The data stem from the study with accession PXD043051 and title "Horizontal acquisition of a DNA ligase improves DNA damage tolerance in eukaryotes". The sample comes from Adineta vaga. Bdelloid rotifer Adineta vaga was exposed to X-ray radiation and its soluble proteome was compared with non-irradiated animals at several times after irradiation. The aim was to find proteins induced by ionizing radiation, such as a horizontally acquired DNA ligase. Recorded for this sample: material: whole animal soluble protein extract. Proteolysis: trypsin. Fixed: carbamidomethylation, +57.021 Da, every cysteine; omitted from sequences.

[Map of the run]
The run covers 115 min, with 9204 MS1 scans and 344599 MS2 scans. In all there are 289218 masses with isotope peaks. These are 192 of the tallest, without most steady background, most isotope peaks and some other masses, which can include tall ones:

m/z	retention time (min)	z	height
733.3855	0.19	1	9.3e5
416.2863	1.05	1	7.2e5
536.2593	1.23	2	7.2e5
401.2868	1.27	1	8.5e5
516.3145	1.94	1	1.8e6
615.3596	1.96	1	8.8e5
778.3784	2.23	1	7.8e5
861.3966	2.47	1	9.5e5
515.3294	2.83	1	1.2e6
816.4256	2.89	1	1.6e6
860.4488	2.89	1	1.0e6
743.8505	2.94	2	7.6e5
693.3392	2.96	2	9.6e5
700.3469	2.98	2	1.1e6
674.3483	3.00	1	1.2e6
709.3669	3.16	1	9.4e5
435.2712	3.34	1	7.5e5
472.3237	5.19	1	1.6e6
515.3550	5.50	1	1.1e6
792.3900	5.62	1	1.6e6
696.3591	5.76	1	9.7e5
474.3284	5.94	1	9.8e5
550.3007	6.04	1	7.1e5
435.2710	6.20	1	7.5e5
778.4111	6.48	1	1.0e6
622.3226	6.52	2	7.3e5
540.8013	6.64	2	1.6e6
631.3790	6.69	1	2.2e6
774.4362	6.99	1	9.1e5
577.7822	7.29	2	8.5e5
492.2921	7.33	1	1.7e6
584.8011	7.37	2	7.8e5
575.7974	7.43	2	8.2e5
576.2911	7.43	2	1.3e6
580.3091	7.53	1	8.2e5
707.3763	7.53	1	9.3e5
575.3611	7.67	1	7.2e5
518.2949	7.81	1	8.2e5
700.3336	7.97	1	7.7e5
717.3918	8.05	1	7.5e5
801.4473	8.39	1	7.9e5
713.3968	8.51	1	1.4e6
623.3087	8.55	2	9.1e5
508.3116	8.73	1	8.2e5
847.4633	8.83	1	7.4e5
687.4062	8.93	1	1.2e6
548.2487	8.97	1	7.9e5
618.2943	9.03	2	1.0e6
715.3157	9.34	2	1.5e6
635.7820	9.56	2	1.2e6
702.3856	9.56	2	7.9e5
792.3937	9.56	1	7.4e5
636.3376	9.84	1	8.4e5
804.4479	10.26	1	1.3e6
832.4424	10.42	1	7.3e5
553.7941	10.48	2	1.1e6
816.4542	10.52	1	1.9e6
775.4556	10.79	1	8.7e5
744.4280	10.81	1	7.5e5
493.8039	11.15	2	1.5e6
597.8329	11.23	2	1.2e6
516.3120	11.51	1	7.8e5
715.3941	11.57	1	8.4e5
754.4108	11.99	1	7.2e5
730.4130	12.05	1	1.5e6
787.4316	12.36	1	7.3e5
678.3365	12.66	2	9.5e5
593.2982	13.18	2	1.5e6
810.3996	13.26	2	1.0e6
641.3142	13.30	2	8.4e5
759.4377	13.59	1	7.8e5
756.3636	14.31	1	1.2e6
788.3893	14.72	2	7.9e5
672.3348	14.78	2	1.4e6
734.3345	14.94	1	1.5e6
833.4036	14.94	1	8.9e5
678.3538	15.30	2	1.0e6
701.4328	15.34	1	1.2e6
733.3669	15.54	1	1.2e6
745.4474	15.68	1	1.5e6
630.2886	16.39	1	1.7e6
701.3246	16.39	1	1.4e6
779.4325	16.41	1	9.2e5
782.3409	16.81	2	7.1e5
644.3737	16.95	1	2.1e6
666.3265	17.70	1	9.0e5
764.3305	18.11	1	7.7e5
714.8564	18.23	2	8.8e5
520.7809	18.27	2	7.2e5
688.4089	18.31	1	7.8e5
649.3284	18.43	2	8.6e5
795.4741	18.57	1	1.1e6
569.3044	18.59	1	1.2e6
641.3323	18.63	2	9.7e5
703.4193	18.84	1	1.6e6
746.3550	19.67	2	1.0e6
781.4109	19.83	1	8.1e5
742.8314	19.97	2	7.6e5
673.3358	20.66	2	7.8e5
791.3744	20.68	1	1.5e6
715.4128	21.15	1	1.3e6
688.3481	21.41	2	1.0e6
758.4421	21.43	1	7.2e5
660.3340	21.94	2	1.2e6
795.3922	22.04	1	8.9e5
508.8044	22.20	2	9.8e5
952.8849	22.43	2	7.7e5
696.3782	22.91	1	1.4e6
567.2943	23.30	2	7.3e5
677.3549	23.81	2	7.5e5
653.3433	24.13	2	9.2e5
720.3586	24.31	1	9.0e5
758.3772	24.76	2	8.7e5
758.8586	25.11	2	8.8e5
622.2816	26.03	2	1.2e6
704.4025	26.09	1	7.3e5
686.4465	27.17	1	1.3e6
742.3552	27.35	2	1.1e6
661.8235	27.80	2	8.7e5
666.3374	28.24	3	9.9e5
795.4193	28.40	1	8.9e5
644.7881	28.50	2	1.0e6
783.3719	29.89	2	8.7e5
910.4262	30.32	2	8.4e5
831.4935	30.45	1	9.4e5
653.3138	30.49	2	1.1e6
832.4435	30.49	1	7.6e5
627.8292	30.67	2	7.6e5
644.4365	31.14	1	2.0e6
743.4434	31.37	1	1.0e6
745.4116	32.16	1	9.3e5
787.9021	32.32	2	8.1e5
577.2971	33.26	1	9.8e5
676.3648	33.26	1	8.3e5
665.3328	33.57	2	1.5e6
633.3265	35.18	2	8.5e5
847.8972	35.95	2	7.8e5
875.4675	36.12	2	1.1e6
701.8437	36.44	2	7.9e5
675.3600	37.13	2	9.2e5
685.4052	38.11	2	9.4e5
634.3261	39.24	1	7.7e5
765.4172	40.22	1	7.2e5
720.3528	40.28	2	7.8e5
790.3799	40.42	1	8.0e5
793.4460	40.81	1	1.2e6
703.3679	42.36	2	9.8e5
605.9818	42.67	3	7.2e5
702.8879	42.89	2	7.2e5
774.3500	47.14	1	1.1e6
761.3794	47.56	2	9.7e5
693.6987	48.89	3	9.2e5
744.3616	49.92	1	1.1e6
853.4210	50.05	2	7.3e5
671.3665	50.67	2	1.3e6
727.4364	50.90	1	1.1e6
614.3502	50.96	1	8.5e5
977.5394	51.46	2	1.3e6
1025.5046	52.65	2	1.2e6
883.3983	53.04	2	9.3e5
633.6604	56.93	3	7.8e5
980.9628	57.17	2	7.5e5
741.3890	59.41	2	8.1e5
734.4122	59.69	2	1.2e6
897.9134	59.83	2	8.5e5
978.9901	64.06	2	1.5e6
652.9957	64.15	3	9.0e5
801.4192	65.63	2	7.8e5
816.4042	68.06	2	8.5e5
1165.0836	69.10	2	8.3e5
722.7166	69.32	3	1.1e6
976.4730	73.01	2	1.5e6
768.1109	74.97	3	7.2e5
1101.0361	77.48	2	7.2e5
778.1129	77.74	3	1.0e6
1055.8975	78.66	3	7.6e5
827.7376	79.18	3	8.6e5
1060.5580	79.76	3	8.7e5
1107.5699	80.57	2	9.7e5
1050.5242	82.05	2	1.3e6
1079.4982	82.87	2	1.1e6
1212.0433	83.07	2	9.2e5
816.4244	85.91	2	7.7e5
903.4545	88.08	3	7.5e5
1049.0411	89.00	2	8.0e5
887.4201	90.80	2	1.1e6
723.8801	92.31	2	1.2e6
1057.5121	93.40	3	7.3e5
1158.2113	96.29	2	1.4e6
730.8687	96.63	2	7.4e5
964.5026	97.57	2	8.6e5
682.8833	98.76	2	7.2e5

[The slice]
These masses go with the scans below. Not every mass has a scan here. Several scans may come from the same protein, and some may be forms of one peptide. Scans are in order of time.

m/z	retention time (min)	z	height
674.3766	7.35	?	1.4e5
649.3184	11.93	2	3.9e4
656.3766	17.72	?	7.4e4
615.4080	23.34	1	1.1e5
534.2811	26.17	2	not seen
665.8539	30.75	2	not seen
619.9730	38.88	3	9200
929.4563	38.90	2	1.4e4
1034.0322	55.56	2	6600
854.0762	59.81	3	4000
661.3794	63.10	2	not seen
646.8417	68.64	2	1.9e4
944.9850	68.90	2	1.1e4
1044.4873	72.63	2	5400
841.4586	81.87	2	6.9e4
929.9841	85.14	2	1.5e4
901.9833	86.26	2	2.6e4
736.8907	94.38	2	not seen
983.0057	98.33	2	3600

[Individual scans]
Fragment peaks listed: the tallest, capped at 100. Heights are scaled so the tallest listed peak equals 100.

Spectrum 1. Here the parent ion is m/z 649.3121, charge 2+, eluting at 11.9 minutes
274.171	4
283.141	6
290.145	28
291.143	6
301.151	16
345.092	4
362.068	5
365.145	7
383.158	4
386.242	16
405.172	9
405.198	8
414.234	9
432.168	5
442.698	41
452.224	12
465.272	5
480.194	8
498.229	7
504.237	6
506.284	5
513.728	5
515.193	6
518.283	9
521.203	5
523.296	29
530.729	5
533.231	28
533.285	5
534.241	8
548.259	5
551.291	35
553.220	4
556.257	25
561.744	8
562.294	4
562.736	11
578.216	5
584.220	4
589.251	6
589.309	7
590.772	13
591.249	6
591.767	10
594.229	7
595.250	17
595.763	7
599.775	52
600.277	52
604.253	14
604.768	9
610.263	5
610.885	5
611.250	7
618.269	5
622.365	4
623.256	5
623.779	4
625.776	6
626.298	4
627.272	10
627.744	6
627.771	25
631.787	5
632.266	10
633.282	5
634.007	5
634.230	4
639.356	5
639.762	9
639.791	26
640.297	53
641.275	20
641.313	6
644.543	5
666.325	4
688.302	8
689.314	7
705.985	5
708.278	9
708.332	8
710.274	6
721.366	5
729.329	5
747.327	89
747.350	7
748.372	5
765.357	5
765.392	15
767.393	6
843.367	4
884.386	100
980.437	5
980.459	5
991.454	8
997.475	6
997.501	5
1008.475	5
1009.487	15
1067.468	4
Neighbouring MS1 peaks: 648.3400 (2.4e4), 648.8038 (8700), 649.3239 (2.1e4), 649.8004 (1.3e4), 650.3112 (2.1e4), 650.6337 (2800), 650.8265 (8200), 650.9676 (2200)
Annotation: 290.145 = y2 +DR, 405.172 = y3 +D, 533.231 = y4 +Q, 747.327 = y6 +VD, 884.386 = y7 +H, 442.698 = y7²⁺, 997.475 = y8 +L, 556.257 = y9²⁺ +N, 599.775 = y10²⁺ +S, 301.151 = b3 +VSN, 414.234 = b4 +L, 551.291 = b5 +H, 765.392 = b7 +VD, 1008.475 = b9 +QD, 980.437 = y8-NH3, 590.772 = y10-H2O²⁺, 283.141 = b3-H2O, 533.285 = b5-H2O, 991.454 = b9-NH3, 386.242 = a4, 523.296 = a5, 452.224 = internal-SNLH, 600.277 = y10²⁺ iso1
Match: VSNLHVDQDDR
Confidence: 99%
Other possibilities: -
From: Small-subunit processome Utp12 domain-containing protein (EDS130_LOCUS20129, A0A814LI89, Adineta ricciae)

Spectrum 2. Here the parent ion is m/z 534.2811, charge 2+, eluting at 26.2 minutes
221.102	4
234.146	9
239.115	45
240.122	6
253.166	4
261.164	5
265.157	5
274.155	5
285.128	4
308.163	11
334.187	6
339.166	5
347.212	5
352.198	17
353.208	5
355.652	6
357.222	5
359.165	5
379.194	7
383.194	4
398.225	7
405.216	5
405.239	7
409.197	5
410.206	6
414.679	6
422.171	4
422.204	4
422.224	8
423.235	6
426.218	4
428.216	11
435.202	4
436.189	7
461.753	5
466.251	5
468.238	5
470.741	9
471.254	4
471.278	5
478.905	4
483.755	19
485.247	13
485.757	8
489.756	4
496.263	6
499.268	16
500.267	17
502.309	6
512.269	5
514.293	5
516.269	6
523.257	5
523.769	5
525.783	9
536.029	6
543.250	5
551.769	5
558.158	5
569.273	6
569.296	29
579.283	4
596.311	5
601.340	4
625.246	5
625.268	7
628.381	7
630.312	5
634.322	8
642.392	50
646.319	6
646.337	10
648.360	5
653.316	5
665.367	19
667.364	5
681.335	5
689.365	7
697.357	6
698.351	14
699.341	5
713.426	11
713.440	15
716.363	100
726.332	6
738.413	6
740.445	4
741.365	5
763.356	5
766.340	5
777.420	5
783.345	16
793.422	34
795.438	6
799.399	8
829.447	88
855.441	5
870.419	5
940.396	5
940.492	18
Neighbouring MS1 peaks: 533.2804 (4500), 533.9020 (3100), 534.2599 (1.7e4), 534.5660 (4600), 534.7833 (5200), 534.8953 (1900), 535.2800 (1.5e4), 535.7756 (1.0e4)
Annotation: 234.146 = y2 +SK, 422.224 = y4 +ST, 569.296 = y5 +F, 716.363 = y6 +F, 829.447 = y7 +L, 483.755 = y8²⁺ +H, 239.115 = b2 +TH, 352.198 = b3 +L, 499.268 = b4 +F, 646.337 = b5 +F, 698.351 = y6-H2O, 699.341 = y6-NH3, 221.102 = b2-H2O, 334.187 = b3-H2O
Match: THLFFSTSK
Confidence: 99%
Other possibilities: -
From: a variant or close relative of Small-subunit processome Utp12 domain-containing protein (EDS130_LOCUS20129, A0A814LI89, Adineta ricciae)

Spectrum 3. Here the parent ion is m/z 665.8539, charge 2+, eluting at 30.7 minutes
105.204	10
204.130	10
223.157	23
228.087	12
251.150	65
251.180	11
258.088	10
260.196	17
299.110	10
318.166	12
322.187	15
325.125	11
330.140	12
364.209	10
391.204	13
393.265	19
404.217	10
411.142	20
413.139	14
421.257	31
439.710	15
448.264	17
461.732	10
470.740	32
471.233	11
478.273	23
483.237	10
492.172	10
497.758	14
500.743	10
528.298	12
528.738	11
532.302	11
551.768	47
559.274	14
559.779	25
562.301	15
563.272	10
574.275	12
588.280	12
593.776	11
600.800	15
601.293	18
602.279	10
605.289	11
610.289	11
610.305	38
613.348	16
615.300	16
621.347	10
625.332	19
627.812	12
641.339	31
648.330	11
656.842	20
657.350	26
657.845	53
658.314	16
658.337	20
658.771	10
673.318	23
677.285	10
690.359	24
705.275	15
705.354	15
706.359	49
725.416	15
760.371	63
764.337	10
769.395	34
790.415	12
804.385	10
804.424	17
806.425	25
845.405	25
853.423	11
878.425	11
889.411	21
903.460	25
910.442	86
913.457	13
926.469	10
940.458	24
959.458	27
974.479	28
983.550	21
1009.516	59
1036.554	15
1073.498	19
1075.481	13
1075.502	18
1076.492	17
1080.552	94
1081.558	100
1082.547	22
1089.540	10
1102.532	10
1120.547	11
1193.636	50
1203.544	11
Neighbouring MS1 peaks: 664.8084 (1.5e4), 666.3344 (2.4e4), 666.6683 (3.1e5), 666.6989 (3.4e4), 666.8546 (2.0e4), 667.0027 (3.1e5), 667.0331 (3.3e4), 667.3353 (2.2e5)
Annotation: 260.196 = y2 +IK, 448.264 = y4 +GM, 562.301 = y5 +N, 690.359 = y6 +Q, 853.423 = y7 +Y, 910.442 = y8 +G, 1009.516 = y9 +V, 1080.552 = y10 +A, 1193.636 = y11 +L, 251.150 = b2 +HL, 322.187 = b3 +A, 421.257 = b4 +V, 478.273 = b5 +G, 641.339 = b6 +Y, 769.395 = b7 +Q, 940.458 = b9 +NG, 470.740 = b9²⁺, 461.732 = b9-H2O²⁺, 223.157 = a2, 613.348 = a6, 656.842 = prec-H2O²⁺, 657.350 = prec-H2O²⁺ iso1, 1081.558 = y10 iso1
Match: HLAVGYQNGMIK
Confidence: 99%
Other possibilities: -
From: Small-subunit processome Utp12 domain-containing protein (EDS130_LOCUS20129, A0A814LI89, Adineta ricciae)

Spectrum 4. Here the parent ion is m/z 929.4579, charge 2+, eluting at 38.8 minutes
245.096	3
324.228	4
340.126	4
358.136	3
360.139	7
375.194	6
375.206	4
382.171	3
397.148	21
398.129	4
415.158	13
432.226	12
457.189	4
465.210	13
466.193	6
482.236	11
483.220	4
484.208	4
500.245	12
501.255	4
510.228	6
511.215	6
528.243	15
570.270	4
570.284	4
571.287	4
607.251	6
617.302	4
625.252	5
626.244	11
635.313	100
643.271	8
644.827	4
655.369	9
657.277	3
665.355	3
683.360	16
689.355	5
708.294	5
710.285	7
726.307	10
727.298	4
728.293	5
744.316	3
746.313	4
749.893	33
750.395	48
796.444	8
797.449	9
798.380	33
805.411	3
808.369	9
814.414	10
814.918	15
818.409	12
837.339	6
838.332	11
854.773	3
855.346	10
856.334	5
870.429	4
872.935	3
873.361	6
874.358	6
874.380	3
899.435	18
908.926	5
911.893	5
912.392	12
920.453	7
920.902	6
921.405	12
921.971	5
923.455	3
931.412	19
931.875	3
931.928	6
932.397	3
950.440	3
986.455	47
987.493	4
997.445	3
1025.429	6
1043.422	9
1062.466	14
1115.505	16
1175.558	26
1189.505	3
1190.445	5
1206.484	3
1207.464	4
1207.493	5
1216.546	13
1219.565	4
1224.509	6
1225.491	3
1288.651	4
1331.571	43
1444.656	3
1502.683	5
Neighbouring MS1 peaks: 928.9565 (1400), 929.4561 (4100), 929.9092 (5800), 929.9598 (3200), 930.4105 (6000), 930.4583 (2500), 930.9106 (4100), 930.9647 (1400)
Annotation: 432.226 = y3 +QER, 689.355 = y5 +KE, 818.409 = y6 +E, 1062.466 = y8 +DE, 1175.558 = y9 +L, 1288.651 = y10 +I, 644.827 = y10²⁺, 749.893 = y12²⁺ +PL, 814.414 = y13²⁺ +E, 360.139 = b3 +TEE, 457.189 = b4 +P, 570.270 = b5 +L, 683.360 = b6 +I, 796.444 = b7 +L, 805.411 = y13-H2O²⁺, 870.429 = y14-NH3²⁺, 665.355 = b6-H2O, 655.369 = a6, 920.453 = prec-H2O²⁺, 750.395 = y12²⁺ iso1, 814.918 = y13²⁺ iso1
Match: TEEPLILDEEKEQER
Confidence: 99%
Other possibilities: -
From: Small-subunit processome Utp12 domain-containing protein (EDS130_LOCUS20129, A0A814LI89, Adineta ricciae)

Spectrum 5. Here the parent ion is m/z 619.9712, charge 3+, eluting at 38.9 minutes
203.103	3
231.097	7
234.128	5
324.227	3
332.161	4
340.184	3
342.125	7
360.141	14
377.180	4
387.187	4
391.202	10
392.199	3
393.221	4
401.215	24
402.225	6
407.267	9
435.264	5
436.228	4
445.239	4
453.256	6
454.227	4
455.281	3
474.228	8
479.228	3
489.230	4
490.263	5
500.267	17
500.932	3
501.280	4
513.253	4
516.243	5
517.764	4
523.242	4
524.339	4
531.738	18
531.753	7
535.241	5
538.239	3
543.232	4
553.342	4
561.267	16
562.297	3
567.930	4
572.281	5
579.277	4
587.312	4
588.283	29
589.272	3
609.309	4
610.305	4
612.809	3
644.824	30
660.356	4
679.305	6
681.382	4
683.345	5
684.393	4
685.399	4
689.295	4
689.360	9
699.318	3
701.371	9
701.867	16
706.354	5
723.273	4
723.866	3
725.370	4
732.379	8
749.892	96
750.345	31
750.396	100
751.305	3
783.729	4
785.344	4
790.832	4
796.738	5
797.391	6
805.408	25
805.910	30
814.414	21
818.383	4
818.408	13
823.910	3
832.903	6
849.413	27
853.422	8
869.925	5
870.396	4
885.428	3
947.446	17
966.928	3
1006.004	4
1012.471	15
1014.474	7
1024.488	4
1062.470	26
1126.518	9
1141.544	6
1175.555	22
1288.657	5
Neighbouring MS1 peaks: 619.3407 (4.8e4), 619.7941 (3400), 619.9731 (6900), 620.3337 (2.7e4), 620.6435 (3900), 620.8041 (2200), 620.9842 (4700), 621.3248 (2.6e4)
Same neutral mass as scan 4, in a different charge state and at about the same time. Shared peaks include that scan's y5, y6, y8, y9, y10, y10²⁺, y12²⁺ and y13²⁺.
Annotation: 561.267 = y4, 689.360 = y5 +K, 818.408 = y6 +E, 947.446 = y7 +E, 474.228 = y7²⁺, 1062.470 = y8 +D, 531.738 = y8²⁺, 1175.555 = y9 +L, 588.283 = y9²⁺, 1288.657 = y10 +I, 644.824 = y10²⁺, 701.371 = y11²⁺ +L, 749.892 = y12²⁺ +P, 500.267 = y12³⁺, 814.414 = y13²⁺ +E, 231.097 = b2 +TE, 360.141 = b3 +E, 579.277 = y9-H2O²⁺, 805.408 = y13-H2O²⁺, 805.910 = y13-NH3²⁺, 869.925 = y14-H2O²⁺, 342.125 = b3-H2O, 203.103 = a2, 324.227 = internal-PLI, 387.187 = internal-EEK, 681.382 = internal-PLILDE, 750.396 = y12²⁺ iso1
Match: TEEPLILDEEKEQER
Confidence: 99%
Other possibilities: -
From: Small-subunit processome Utp12 domain-containing protein (EDS130_LOCUS20129, A0A814LI89, Adineta ricciae)

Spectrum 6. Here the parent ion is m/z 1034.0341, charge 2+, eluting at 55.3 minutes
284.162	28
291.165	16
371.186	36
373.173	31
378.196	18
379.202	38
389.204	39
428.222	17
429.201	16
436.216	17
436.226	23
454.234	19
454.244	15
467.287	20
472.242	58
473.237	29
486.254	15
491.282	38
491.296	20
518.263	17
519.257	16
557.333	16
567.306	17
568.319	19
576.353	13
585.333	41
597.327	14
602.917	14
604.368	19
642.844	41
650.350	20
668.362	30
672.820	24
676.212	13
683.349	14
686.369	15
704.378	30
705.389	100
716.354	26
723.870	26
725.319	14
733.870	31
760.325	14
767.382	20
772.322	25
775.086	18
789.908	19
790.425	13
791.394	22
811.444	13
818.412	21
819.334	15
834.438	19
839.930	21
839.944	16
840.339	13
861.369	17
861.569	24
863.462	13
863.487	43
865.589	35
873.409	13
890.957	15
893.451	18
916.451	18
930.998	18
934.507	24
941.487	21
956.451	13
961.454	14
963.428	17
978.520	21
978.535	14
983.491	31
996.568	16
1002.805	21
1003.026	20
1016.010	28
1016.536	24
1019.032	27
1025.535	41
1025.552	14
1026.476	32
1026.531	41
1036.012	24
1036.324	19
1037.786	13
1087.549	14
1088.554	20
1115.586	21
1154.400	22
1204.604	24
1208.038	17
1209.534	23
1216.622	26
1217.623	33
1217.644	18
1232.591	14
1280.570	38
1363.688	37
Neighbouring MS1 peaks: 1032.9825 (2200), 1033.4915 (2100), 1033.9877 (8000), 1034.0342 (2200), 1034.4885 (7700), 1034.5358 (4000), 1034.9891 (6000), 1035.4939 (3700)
Annotation: 291.165 = y3 +GSK, 378.196 = y4 +S, 491.282 = y5 +I, 604.368 = y6 +L, 863.487 = y9 +SAT, 978.520 = y10 +D, 1115.586 = y11 +H, 1216.622 = y12 +T, 1363.688 = y13 +F, 839.930 = y16²⁺ +TLT, 389.204 = b4, 704.378 = b7 +TLT, 1204.604 = b11, 723.870 = y14-H2O²⁺, 371.186 = b4-H2O, 472.242 = b5-H2O, 585.333 = b6-H2O, 686.369 = b7-H2O, 672.820 = b13-H2O²⁺, 1025.535 = prec-NH3²⁺, 1217.623 = y12 iso1
Match: SSITTLTFTHDSATLISGSK
Confidence: 99%
Other possibilities: -
From: Small-subunit processome Utp12 domain-containing protein (EDS130_LOCUS20129, A0A814LI89, Adineta ricciae)

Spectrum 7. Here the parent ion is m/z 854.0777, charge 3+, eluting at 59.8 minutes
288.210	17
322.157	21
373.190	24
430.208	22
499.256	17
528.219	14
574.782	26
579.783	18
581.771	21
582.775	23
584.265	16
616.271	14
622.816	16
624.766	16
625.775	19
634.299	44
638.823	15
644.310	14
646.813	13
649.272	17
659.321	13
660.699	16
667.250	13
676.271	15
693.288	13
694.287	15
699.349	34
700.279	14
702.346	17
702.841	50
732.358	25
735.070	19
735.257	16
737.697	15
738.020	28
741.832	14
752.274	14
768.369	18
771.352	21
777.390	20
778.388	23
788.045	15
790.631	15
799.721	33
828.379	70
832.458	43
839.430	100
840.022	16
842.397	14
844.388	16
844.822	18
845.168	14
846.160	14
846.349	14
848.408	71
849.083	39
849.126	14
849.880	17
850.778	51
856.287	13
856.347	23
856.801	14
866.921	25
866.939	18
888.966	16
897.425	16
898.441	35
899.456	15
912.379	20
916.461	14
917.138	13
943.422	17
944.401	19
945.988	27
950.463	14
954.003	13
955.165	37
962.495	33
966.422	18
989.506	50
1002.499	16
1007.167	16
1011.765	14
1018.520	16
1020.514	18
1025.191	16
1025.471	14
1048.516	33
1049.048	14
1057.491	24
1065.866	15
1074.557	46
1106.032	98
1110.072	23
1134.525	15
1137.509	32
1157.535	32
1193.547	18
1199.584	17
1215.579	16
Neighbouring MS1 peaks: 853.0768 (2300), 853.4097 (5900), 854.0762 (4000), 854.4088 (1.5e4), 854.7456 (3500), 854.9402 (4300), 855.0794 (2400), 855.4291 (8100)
Annotation: 634.299 = y5, 771.352 = y6 +H, 828.379 = y7 +G, 1157.535 = y10 +TLD, 1048.516 = y18²⁺, 699.349 = y18³⁺, 1106.032 = y19²⁺ +D, 799.721 = y20³⁺ +W, 702.346 = b11²⁺, 866.921 = b14²⁺ +TLD, 1193.547 = b20²⁺, 322.157 = a2, 848.408 = prec-NH3³⁺
Match: YWDADKFLHVQTLDGHCGEIR
Confidence: 90%
Other possibilities: -
From: a variant or close relative of Small-subunit processome Utp12 domain-containing protein (EDS130_LOCUS20129, A0A814LI89, Adineta ricciae)

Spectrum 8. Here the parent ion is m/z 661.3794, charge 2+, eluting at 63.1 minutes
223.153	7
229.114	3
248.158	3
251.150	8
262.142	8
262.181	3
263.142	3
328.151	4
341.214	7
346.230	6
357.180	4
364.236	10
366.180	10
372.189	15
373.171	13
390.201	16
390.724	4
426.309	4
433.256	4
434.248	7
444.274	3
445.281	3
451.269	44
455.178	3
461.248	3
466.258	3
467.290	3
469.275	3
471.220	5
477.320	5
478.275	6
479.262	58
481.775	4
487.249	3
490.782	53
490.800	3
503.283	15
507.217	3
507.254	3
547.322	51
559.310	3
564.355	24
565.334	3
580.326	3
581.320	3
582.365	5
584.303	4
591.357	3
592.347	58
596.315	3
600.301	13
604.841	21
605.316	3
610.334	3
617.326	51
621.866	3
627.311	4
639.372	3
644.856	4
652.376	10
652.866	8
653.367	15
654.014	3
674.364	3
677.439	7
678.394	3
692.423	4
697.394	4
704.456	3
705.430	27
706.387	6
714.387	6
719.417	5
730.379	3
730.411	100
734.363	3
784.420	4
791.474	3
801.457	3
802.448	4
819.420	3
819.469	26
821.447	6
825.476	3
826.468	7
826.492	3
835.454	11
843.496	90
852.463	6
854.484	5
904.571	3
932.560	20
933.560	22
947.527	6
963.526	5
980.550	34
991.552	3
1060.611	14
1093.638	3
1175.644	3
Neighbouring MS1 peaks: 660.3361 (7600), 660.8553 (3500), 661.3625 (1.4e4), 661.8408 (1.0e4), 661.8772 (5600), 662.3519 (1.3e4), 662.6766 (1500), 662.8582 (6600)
Annotation: 262.142 = y2 +DK, 390.201 = y3 +Q, 503.283 = y4 +I, 617.326 = y5 +N, 730.411 = y6 +L, 843.496 = y7 +L, 980.550 = y8 +H, 490.782 = y8²⁺, 1093.638 = y9 +L, 547.322 = y9²⁺, 604.841 = y10²⁺ +D, 479.262 = b4, 592.347 = b5 +L, 705.430 = b6 +L, 819.469 = b7 +N, 932.560 = b8 +I, 1060.611 = b9 +Q, 1175.644 = b10 +D, 372.189 = y3-H2O, 373.171 = y3-NH3, 600.301 = y5-NH3, 826.468 = y7-NH3, 963.526 = y8-NH3, 481.775 = y8-H2O²⁺, 461.248 = b4-H2O, 801.457 = b7-H2O, 802.448 = b7-NH3, 451.269 = a4, 564.355 = a5, 677.439 = a6, 791.474 = a7, 652.376 = prec-H2O²⁺, 652.866 = prec-NH3²⁺, 251.150 = internal-LH, 357.180 = internal-IQD, 364.236 = internal-LHL, 366.180 = internal-DLH, 469.275 = internal-LNIQ, 471.220 = internal-NIQD, 477.320 = internal-LHLL, 478.275 = internal-HLLN, 933.560 = b8 iso1
Match: LDLHLLNIQDK
Confidence: 99%
Other possibilities: -
From: Small-subunit processome Utp12 domain-containing protein (EDS130_LOCUS20129, A0A814LI89, Adineta ricciae)

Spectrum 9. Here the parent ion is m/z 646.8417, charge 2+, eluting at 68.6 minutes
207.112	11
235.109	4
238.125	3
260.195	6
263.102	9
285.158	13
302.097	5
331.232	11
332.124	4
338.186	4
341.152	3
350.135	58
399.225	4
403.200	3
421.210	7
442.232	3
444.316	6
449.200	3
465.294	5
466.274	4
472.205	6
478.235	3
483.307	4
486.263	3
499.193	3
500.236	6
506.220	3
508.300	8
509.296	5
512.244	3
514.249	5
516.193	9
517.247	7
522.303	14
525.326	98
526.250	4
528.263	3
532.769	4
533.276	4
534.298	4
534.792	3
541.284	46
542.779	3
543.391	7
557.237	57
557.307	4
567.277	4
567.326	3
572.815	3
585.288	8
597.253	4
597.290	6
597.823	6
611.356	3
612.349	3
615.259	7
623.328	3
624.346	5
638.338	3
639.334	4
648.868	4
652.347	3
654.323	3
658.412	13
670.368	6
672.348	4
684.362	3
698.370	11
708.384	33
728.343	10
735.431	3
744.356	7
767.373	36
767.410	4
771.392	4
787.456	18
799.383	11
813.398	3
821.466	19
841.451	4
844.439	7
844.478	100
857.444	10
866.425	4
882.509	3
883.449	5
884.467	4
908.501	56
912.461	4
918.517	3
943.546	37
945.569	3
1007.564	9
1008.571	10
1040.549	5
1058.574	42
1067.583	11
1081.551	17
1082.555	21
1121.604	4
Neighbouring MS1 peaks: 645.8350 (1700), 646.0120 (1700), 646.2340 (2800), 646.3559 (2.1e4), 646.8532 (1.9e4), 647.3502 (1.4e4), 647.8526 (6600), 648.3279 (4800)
Annotation: 260.195 = y2 +LK, 331.232 = y3 +A, 444.316 = y4 +L, 543.391 = y5 +V, 658.412 = y6 +D, 787.456 = y7 +E, 844.478 = y8 +G, 943.546 = y9 +V, 1058.574 = y10 +D, 235.109 = b2 +SF, 350.135 = b3 +D, 449.200 = b4 +V, 506.220 = b5 +G, 1040.549 = y10-H2O, 332.124 = b3-H2O, 207.112 = a2, 421.210 = a4, 638.338 = prec-NH3²⁺, 302.097 = internal-GED, 399.225 = internal-DVLA
Match: SFDVGEDVLALK
Confidence: 99%
Other possibilities: -
From: Small-subunit processome Utp12 domain-containing protein (EDS130_LOCUS20129, A0A814LI89, Adineta ricciae)
Likely also present: VANVSLWALYR (2+), giving 285.158 = b3, 522.303 = y4, 708.384 = y5, 821.466 = y6, 841.451 = b8, 908.501 = y7, 1007.564 = y8, 1121.604 = y9

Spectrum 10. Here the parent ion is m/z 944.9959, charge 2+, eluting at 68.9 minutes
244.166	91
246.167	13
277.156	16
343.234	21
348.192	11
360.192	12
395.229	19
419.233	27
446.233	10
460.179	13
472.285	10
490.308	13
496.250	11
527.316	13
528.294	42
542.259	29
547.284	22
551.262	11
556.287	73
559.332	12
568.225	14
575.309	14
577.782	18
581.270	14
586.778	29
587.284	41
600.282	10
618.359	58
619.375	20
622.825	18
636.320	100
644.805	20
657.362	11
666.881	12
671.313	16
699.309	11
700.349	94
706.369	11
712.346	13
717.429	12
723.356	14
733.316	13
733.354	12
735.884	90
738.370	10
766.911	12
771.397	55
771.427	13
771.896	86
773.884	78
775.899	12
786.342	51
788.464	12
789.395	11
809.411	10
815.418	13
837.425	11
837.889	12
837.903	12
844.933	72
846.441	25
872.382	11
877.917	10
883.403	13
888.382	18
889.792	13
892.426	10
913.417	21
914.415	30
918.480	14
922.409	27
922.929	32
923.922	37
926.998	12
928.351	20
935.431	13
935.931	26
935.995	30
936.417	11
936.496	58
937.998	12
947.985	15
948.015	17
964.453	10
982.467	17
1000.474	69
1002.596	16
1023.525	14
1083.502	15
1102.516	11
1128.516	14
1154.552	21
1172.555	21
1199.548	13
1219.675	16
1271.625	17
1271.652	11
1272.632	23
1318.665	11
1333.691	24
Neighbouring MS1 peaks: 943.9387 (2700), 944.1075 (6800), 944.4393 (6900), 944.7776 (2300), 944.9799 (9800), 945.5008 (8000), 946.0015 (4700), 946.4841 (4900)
Annotation: 244.166 = y2 +PK, 343.234 = y3 +V, 490.308 = y4 +F, 618.359 = y5 +Q, 717.429 = y6 +V, 788.464 = y7 +A, 1002.596 = y9 +IT, 1333.691 = y12 +DDT, 735.884 = y13²⁺ +H, 771.397 = y14²⁺ +A, 844.933 = y15²⁺ +F, 348.192 = b3 +SLF, 419.233 = b4 +A, 556.287 = b5 +H, 671.313 = b6 +D, 786.342 = b7 +D, 1000.474 = b9 +TI, 551.262 = b10²⁺ +T, 1172.555 = b11 +A, 586.778 = b11²⁺, 1271.625 = b12 +V, 636.320 = b12²⁺, 700.349 = b13²⁺ +Q, 773.884 = b14²⁺ +F, 982.467 = b9-H2O, 1083.502 = b10-H2O, 542.259 = b10-H2O²⁺, 1154.552 = b11-H2O, 577.782 = b11-H2O²⁺, 528.294 = a5, 935.995 = prec-H2O²⁺, 587.284 = b11²⁺ iso1, 771.896 = y14²⁺ iso1, 936.496 = prec-H2O²⁺ iso1, 1272.632 = b12 iso1
Match: SLFAHDDTITAVQFVPK
Confidence: 99%
Other possibilities: -
From: Small-subunit processome Utp12 domain-containing protein (EDS130_LOCUS20129, A0A814LI89, Adineta ricciae)

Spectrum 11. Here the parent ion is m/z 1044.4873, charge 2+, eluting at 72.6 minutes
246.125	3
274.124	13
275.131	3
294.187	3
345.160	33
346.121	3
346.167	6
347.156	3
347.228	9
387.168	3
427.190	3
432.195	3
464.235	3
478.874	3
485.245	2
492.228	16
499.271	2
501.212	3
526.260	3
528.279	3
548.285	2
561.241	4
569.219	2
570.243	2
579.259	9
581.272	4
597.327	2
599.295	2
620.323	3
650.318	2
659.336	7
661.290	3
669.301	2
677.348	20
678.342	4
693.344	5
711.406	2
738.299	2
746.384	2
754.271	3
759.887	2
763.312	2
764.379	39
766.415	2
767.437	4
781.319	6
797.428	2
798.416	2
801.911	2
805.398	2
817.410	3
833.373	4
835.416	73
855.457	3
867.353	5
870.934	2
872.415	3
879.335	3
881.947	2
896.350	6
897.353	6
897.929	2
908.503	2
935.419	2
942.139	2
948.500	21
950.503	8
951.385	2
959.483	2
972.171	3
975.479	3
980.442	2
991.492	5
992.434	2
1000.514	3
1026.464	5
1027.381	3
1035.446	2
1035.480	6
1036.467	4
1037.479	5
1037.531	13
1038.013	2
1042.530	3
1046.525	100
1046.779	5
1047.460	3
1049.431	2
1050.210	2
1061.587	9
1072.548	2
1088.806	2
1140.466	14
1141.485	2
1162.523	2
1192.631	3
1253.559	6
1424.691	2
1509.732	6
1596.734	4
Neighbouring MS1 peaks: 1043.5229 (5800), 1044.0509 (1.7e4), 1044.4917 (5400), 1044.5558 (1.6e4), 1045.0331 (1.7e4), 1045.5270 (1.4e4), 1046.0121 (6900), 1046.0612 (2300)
Annotation: 347.228 = y3 +SLK, 620.323 = y6 +SGE, 677.348 = y7 +G, 764.379 = y8 +S, 835.416 = y9 +A, 948.500 = y10 +I, 1061.587 = y11 +L, 1192.631 = y12 +M, 1509.732 = y15 +SDD, 1596.734 = y16 +S, 872.415 = y17²⁺ +F, 274.124 = b2 +CL, 345.160 = b3 +A, 492.228 = b4 +F, 579.259 = b5 +S, 781.319 = b7 +SD, 896.350 = b8 +D, 1027.381 = b9 +M, 1140.466 = b10 +L, 1253.559 = b11 +I, 659.336 = y7-H2O, 817.410 = y9-H2O, 561.241 = b5-H2O, 763.312 = b7-H2O, 246.125 = a2, 464.235 = a4, 1035.480 = prec-H2O²⁺, 897.353 = b8 iso1
Match: CLAFSSDDMLIASGSGESLK
Confidence: 99%
Other possibilities: -
From: Small-subunit processome Utp12 domain-containing protein (EDS130_LOCUS20129, A0A814LI89, Adineta ricciae)

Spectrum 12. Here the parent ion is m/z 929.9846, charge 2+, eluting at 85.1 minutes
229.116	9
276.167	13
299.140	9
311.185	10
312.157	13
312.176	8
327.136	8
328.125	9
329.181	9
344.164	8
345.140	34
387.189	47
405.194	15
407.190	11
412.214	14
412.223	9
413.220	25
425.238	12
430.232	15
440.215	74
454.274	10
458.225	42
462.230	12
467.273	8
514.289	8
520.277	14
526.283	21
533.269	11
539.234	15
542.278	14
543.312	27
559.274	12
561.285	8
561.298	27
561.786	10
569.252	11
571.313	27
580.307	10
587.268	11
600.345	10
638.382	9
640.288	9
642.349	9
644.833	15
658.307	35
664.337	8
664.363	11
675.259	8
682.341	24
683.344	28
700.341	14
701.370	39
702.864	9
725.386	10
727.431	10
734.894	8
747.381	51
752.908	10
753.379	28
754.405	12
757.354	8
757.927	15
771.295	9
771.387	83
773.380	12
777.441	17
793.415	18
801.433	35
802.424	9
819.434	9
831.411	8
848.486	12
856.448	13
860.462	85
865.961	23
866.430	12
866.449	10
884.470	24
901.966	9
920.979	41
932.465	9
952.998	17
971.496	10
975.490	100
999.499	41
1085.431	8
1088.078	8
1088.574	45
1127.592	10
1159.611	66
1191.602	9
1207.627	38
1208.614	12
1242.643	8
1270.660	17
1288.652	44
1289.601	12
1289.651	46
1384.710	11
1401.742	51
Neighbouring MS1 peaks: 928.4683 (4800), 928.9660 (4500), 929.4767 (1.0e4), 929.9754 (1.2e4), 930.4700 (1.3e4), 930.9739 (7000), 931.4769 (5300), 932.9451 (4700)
Annotation: no ion series assigned
Match: unassigned

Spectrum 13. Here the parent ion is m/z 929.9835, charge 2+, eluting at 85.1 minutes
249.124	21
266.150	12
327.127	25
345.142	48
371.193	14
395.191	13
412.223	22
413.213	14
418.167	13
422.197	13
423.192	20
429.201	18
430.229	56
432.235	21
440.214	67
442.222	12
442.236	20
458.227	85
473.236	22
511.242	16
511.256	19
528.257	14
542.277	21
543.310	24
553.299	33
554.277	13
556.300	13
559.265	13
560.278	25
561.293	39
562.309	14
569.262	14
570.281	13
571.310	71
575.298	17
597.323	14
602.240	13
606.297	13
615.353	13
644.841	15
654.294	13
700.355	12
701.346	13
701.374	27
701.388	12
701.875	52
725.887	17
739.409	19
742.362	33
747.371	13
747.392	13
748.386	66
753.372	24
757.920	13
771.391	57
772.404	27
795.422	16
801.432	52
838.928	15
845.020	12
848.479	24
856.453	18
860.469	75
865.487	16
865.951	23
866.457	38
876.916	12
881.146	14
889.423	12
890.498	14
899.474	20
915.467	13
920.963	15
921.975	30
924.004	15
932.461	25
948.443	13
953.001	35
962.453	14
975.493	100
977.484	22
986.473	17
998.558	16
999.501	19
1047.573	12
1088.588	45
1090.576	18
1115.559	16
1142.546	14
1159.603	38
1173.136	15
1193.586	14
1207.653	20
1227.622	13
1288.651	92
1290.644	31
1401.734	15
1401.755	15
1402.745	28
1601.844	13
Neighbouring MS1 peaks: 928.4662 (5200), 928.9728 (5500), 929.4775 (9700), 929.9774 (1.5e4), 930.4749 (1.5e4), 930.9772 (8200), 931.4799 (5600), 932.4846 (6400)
Annotation: no ion series assigned
Match: no reliable match

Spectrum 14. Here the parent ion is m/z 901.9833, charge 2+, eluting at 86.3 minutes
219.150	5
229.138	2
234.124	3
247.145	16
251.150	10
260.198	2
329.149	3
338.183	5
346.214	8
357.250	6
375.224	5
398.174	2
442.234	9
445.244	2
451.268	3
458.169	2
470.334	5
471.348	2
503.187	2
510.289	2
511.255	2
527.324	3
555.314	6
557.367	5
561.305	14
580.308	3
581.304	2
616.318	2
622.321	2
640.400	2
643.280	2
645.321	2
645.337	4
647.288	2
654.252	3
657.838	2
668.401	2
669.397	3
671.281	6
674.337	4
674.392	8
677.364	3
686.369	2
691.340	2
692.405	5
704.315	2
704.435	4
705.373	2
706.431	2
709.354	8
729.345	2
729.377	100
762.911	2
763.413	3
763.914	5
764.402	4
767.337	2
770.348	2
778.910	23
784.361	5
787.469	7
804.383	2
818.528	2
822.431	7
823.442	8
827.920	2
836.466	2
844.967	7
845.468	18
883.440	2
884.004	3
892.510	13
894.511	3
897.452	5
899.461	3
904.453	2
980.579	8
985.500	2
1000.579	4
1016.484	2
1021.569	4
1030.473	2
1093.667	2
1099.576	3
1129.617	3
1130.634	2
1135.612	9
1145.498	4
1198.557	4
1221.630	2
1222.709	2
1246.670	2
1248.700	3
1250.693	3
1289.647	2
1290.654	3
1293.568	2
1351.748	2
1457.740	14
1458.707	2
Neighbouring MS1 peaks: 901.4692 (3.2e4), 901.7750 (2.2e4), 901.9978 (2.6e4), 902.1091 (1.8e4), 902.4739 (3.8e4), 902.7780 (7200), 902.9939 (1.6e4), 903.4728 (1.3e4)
Annotation: 260.198 = y2 +LK, 375.224 = y3 +D, 561.305 = y4 +W, 674.392 = y5 +L, 787.469 = y6 +L, 1000.579 = y8 +NV, 1129.617 = y9 +E, 1289.647 = y10 +C, 645.337 = y10²⁺, 1457.740 = y12 +PA, 729.377 = y12²⁺, 778.910 = y13²⁺ +V, 247.145 = b2 +VF, 346.214 = b3 +V, 674.337 = b6 +PAC, 1016.484 = b9 +ENV, 229.138 = b2-H2O, 219.150 = a2, 458.169 = internal-PACE, 671.281 = internal-PACENV, 1290.654 = y10 iso1
Match: VFVPACENVLLWDLK
Confidence: 99%
Other possibilities: -
From: a variant or close relative of Small-subunit processome Utp12 domain-containing protein (EDS130_LOCUS20129, A0A814LI89, Adineta ricciae)
Likely also present: IHSLEEIYLFSLPIK (2+), giving 251.150 = b2, 338.183 = b3, 357.250 = y3, 451.268 = b4, 470.334 = y4, 557.367 = y5, 580.308 = b5, 704.435 = y6, 709.354 = b6, 822.431 = b7, 980.579 = y8, 985.500 = b8, 1093.667 = y9, 1222.709 = y10, 1351.748 = y11

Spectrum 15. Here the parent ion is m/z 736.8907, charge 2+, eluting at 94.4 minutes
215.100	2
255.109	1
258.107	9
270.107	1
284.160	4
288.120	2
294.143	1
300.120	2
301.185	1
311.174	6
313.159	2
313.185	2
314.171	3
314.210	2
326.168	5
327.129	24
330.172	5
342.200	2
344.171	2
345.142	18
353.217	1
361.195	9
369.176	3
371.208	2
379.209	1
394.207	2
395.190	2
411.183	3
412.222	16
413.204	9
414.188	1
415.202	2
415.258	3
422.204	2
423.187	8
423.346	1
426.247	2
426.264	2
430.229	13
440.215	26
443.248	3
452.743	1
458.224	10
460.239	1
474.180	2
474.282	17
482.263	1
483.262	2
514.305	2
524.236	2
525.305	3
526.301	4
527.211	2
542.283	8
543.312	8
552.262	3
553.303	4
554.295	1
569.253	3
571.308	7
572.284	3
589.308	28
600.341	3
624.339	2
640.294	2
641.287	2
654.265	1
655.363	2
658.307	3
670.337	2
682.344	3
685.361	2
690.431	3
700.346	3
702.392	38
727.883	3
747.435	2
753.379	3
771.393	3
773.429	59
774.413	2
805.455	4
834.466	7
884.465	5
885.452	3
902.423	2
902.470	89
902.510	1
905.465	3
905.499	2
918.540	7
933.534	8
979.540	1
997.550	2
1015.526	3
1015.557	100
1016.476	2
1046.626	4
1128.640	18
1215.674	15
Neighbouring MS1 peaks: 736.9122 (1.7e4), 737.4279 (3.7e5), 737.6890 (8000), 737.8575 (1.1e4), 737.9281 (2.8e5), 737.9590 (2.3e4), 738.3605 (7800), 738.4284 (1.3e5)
Annotation: no ion series assigned
Match: no confident match

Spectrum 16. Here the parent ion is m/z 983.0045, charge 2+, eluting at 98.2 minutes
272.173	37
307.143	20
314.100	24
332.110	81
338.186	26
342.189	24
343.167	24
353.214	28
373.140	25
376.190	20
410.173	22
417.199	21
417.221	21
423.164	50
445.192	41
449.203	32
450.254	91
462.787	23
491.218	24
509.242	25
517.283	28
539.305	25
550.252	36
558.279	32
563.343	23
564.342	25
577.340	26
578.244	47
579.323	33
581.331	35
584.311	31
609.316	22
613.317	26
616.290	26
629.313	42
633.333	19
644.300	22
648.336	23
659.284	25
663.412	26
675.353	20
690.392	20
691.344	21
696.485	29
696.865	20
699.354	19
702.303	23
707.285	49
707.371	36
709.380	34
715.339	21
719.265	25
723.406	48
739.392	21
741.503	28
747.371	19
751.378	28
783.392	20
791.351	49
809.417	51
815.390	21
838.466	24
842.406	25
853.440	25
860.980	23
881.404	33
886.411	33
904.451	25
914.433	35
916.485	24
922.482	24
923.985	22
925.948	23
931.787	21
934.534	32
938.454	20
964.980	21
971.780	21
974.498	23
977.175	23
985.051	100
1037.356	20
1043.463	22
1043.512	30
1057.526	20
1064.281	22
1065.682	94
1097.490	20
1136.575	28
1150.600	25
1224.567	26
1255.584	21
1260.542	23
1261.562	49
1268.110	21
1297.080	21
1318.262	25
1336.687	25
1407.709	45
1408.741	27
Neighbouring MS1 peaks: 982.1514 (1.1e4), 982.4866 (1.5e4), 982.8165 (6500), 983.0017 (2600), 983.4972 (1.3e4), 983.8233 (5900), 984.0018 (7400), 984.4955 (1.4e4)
Annotation: 338.186 = y2 +YR, 579.323 = y5 +AGL, 809.417 = y7 +TE, 922.482 = y8 +I, 1150.600 = y10 +DL, 1336.687 = y11 +W, 1407.709 = y12 +A, 332.110 = b3 +DTD, 445.192 = b4 +I, 558.279 = b5 +I, 629.313 = b6 +A, 815.390 = b7 +W, 1043.512 = b9 +DL, 691.344 = y6-NH3, 916.485 = y16-H2O²⁺, 314.100 = b3-H2O, 417.199 = a4, 974.498 = prec-NH3²⁺
Match: DTDIIAWDLITEAGLYR
Confidence: 99%
Other possibilities: -
From: Small-subunit processome Utp12 domain-containing protein (EDS130_LOCUS20129, A0A814LI89, Adineta ricciae)

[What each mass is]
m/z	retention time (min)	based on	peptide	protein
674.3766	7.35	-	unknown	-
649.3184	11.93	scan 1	VSNLHVDQDDR	Small-subunit processome Utp12 domain-containing protein (A0A814LI89)
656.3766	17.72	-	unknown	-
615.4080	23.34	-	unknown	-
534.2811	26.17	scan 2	THLFFSTSK	a variant or close relative of Small-subunit processome Utp12 domain-containing protein (A0A814LI89)
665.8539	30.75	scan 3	HLAVGYQNGMIK	Small-subunit processome Utp12 domain-containing protein (A0A814LI89)
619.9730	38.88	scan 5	TEEPLILDEEKEQER	Small-subunit processome Utp12 domain-containing protein (A0A814LI89)
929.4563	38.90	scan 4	TEEPLILDEEKEQER	Small-subunit processome Utp12 domain-containing protein (A0A814LI89)
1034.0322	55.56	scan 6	SSITTLTFTHDSATLISGSK	Small-subunit processome Utp12 domain-containing protein (A0A814LI89)
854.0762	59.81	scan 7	YWDADKFLHVQTLDGHCGEIR	a variant or close relative of Small-subunit processome Utp12 domain-containing protein (A0A814LI89)
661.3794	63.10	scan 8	LDLHLLNIQDK	Small-subunit processome Utp12 domain-containing protein (A0A814LI89)
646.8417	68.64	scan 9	SFDVGEDVLALK	Small-subunit processome Utp12 domain-containing protein (A0A814LI89)
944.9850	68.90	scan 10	SLFAHDDTITAVQFVPK	Small-subunit processome Utp12 domain-containing protein (A0A814LI89)
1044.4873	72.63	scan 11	CLAFSSDDMLIASGSGESLK	Small-subunit processome Utp12 domain-containing protein (A0A814LI89)
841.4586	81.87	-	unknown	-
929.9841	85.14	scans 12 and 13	unknown	-
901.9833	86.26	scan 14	VFVPACENVLLWDLK	a variant or close relative of Small-subunit processome Utp12 domain-containing protein (A0A814LI89)
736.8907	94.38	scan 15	unknown	-
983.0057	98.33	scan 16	DTDIIAWDLITEAGLYR	Small-subunit processome Utp12 domain-containing protein (A0A814LI89)

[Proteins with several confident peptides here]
- Scans 1, 2, 3, 4, 5, 6, 7, 8, 9, 10, 11, 14 and 16: 12 peptides of Small-subunit processome Utp12 domain-containing protein (EDS130_LOCUS20129, A0A814LI89, Adineta ricciae) or of its close relatives.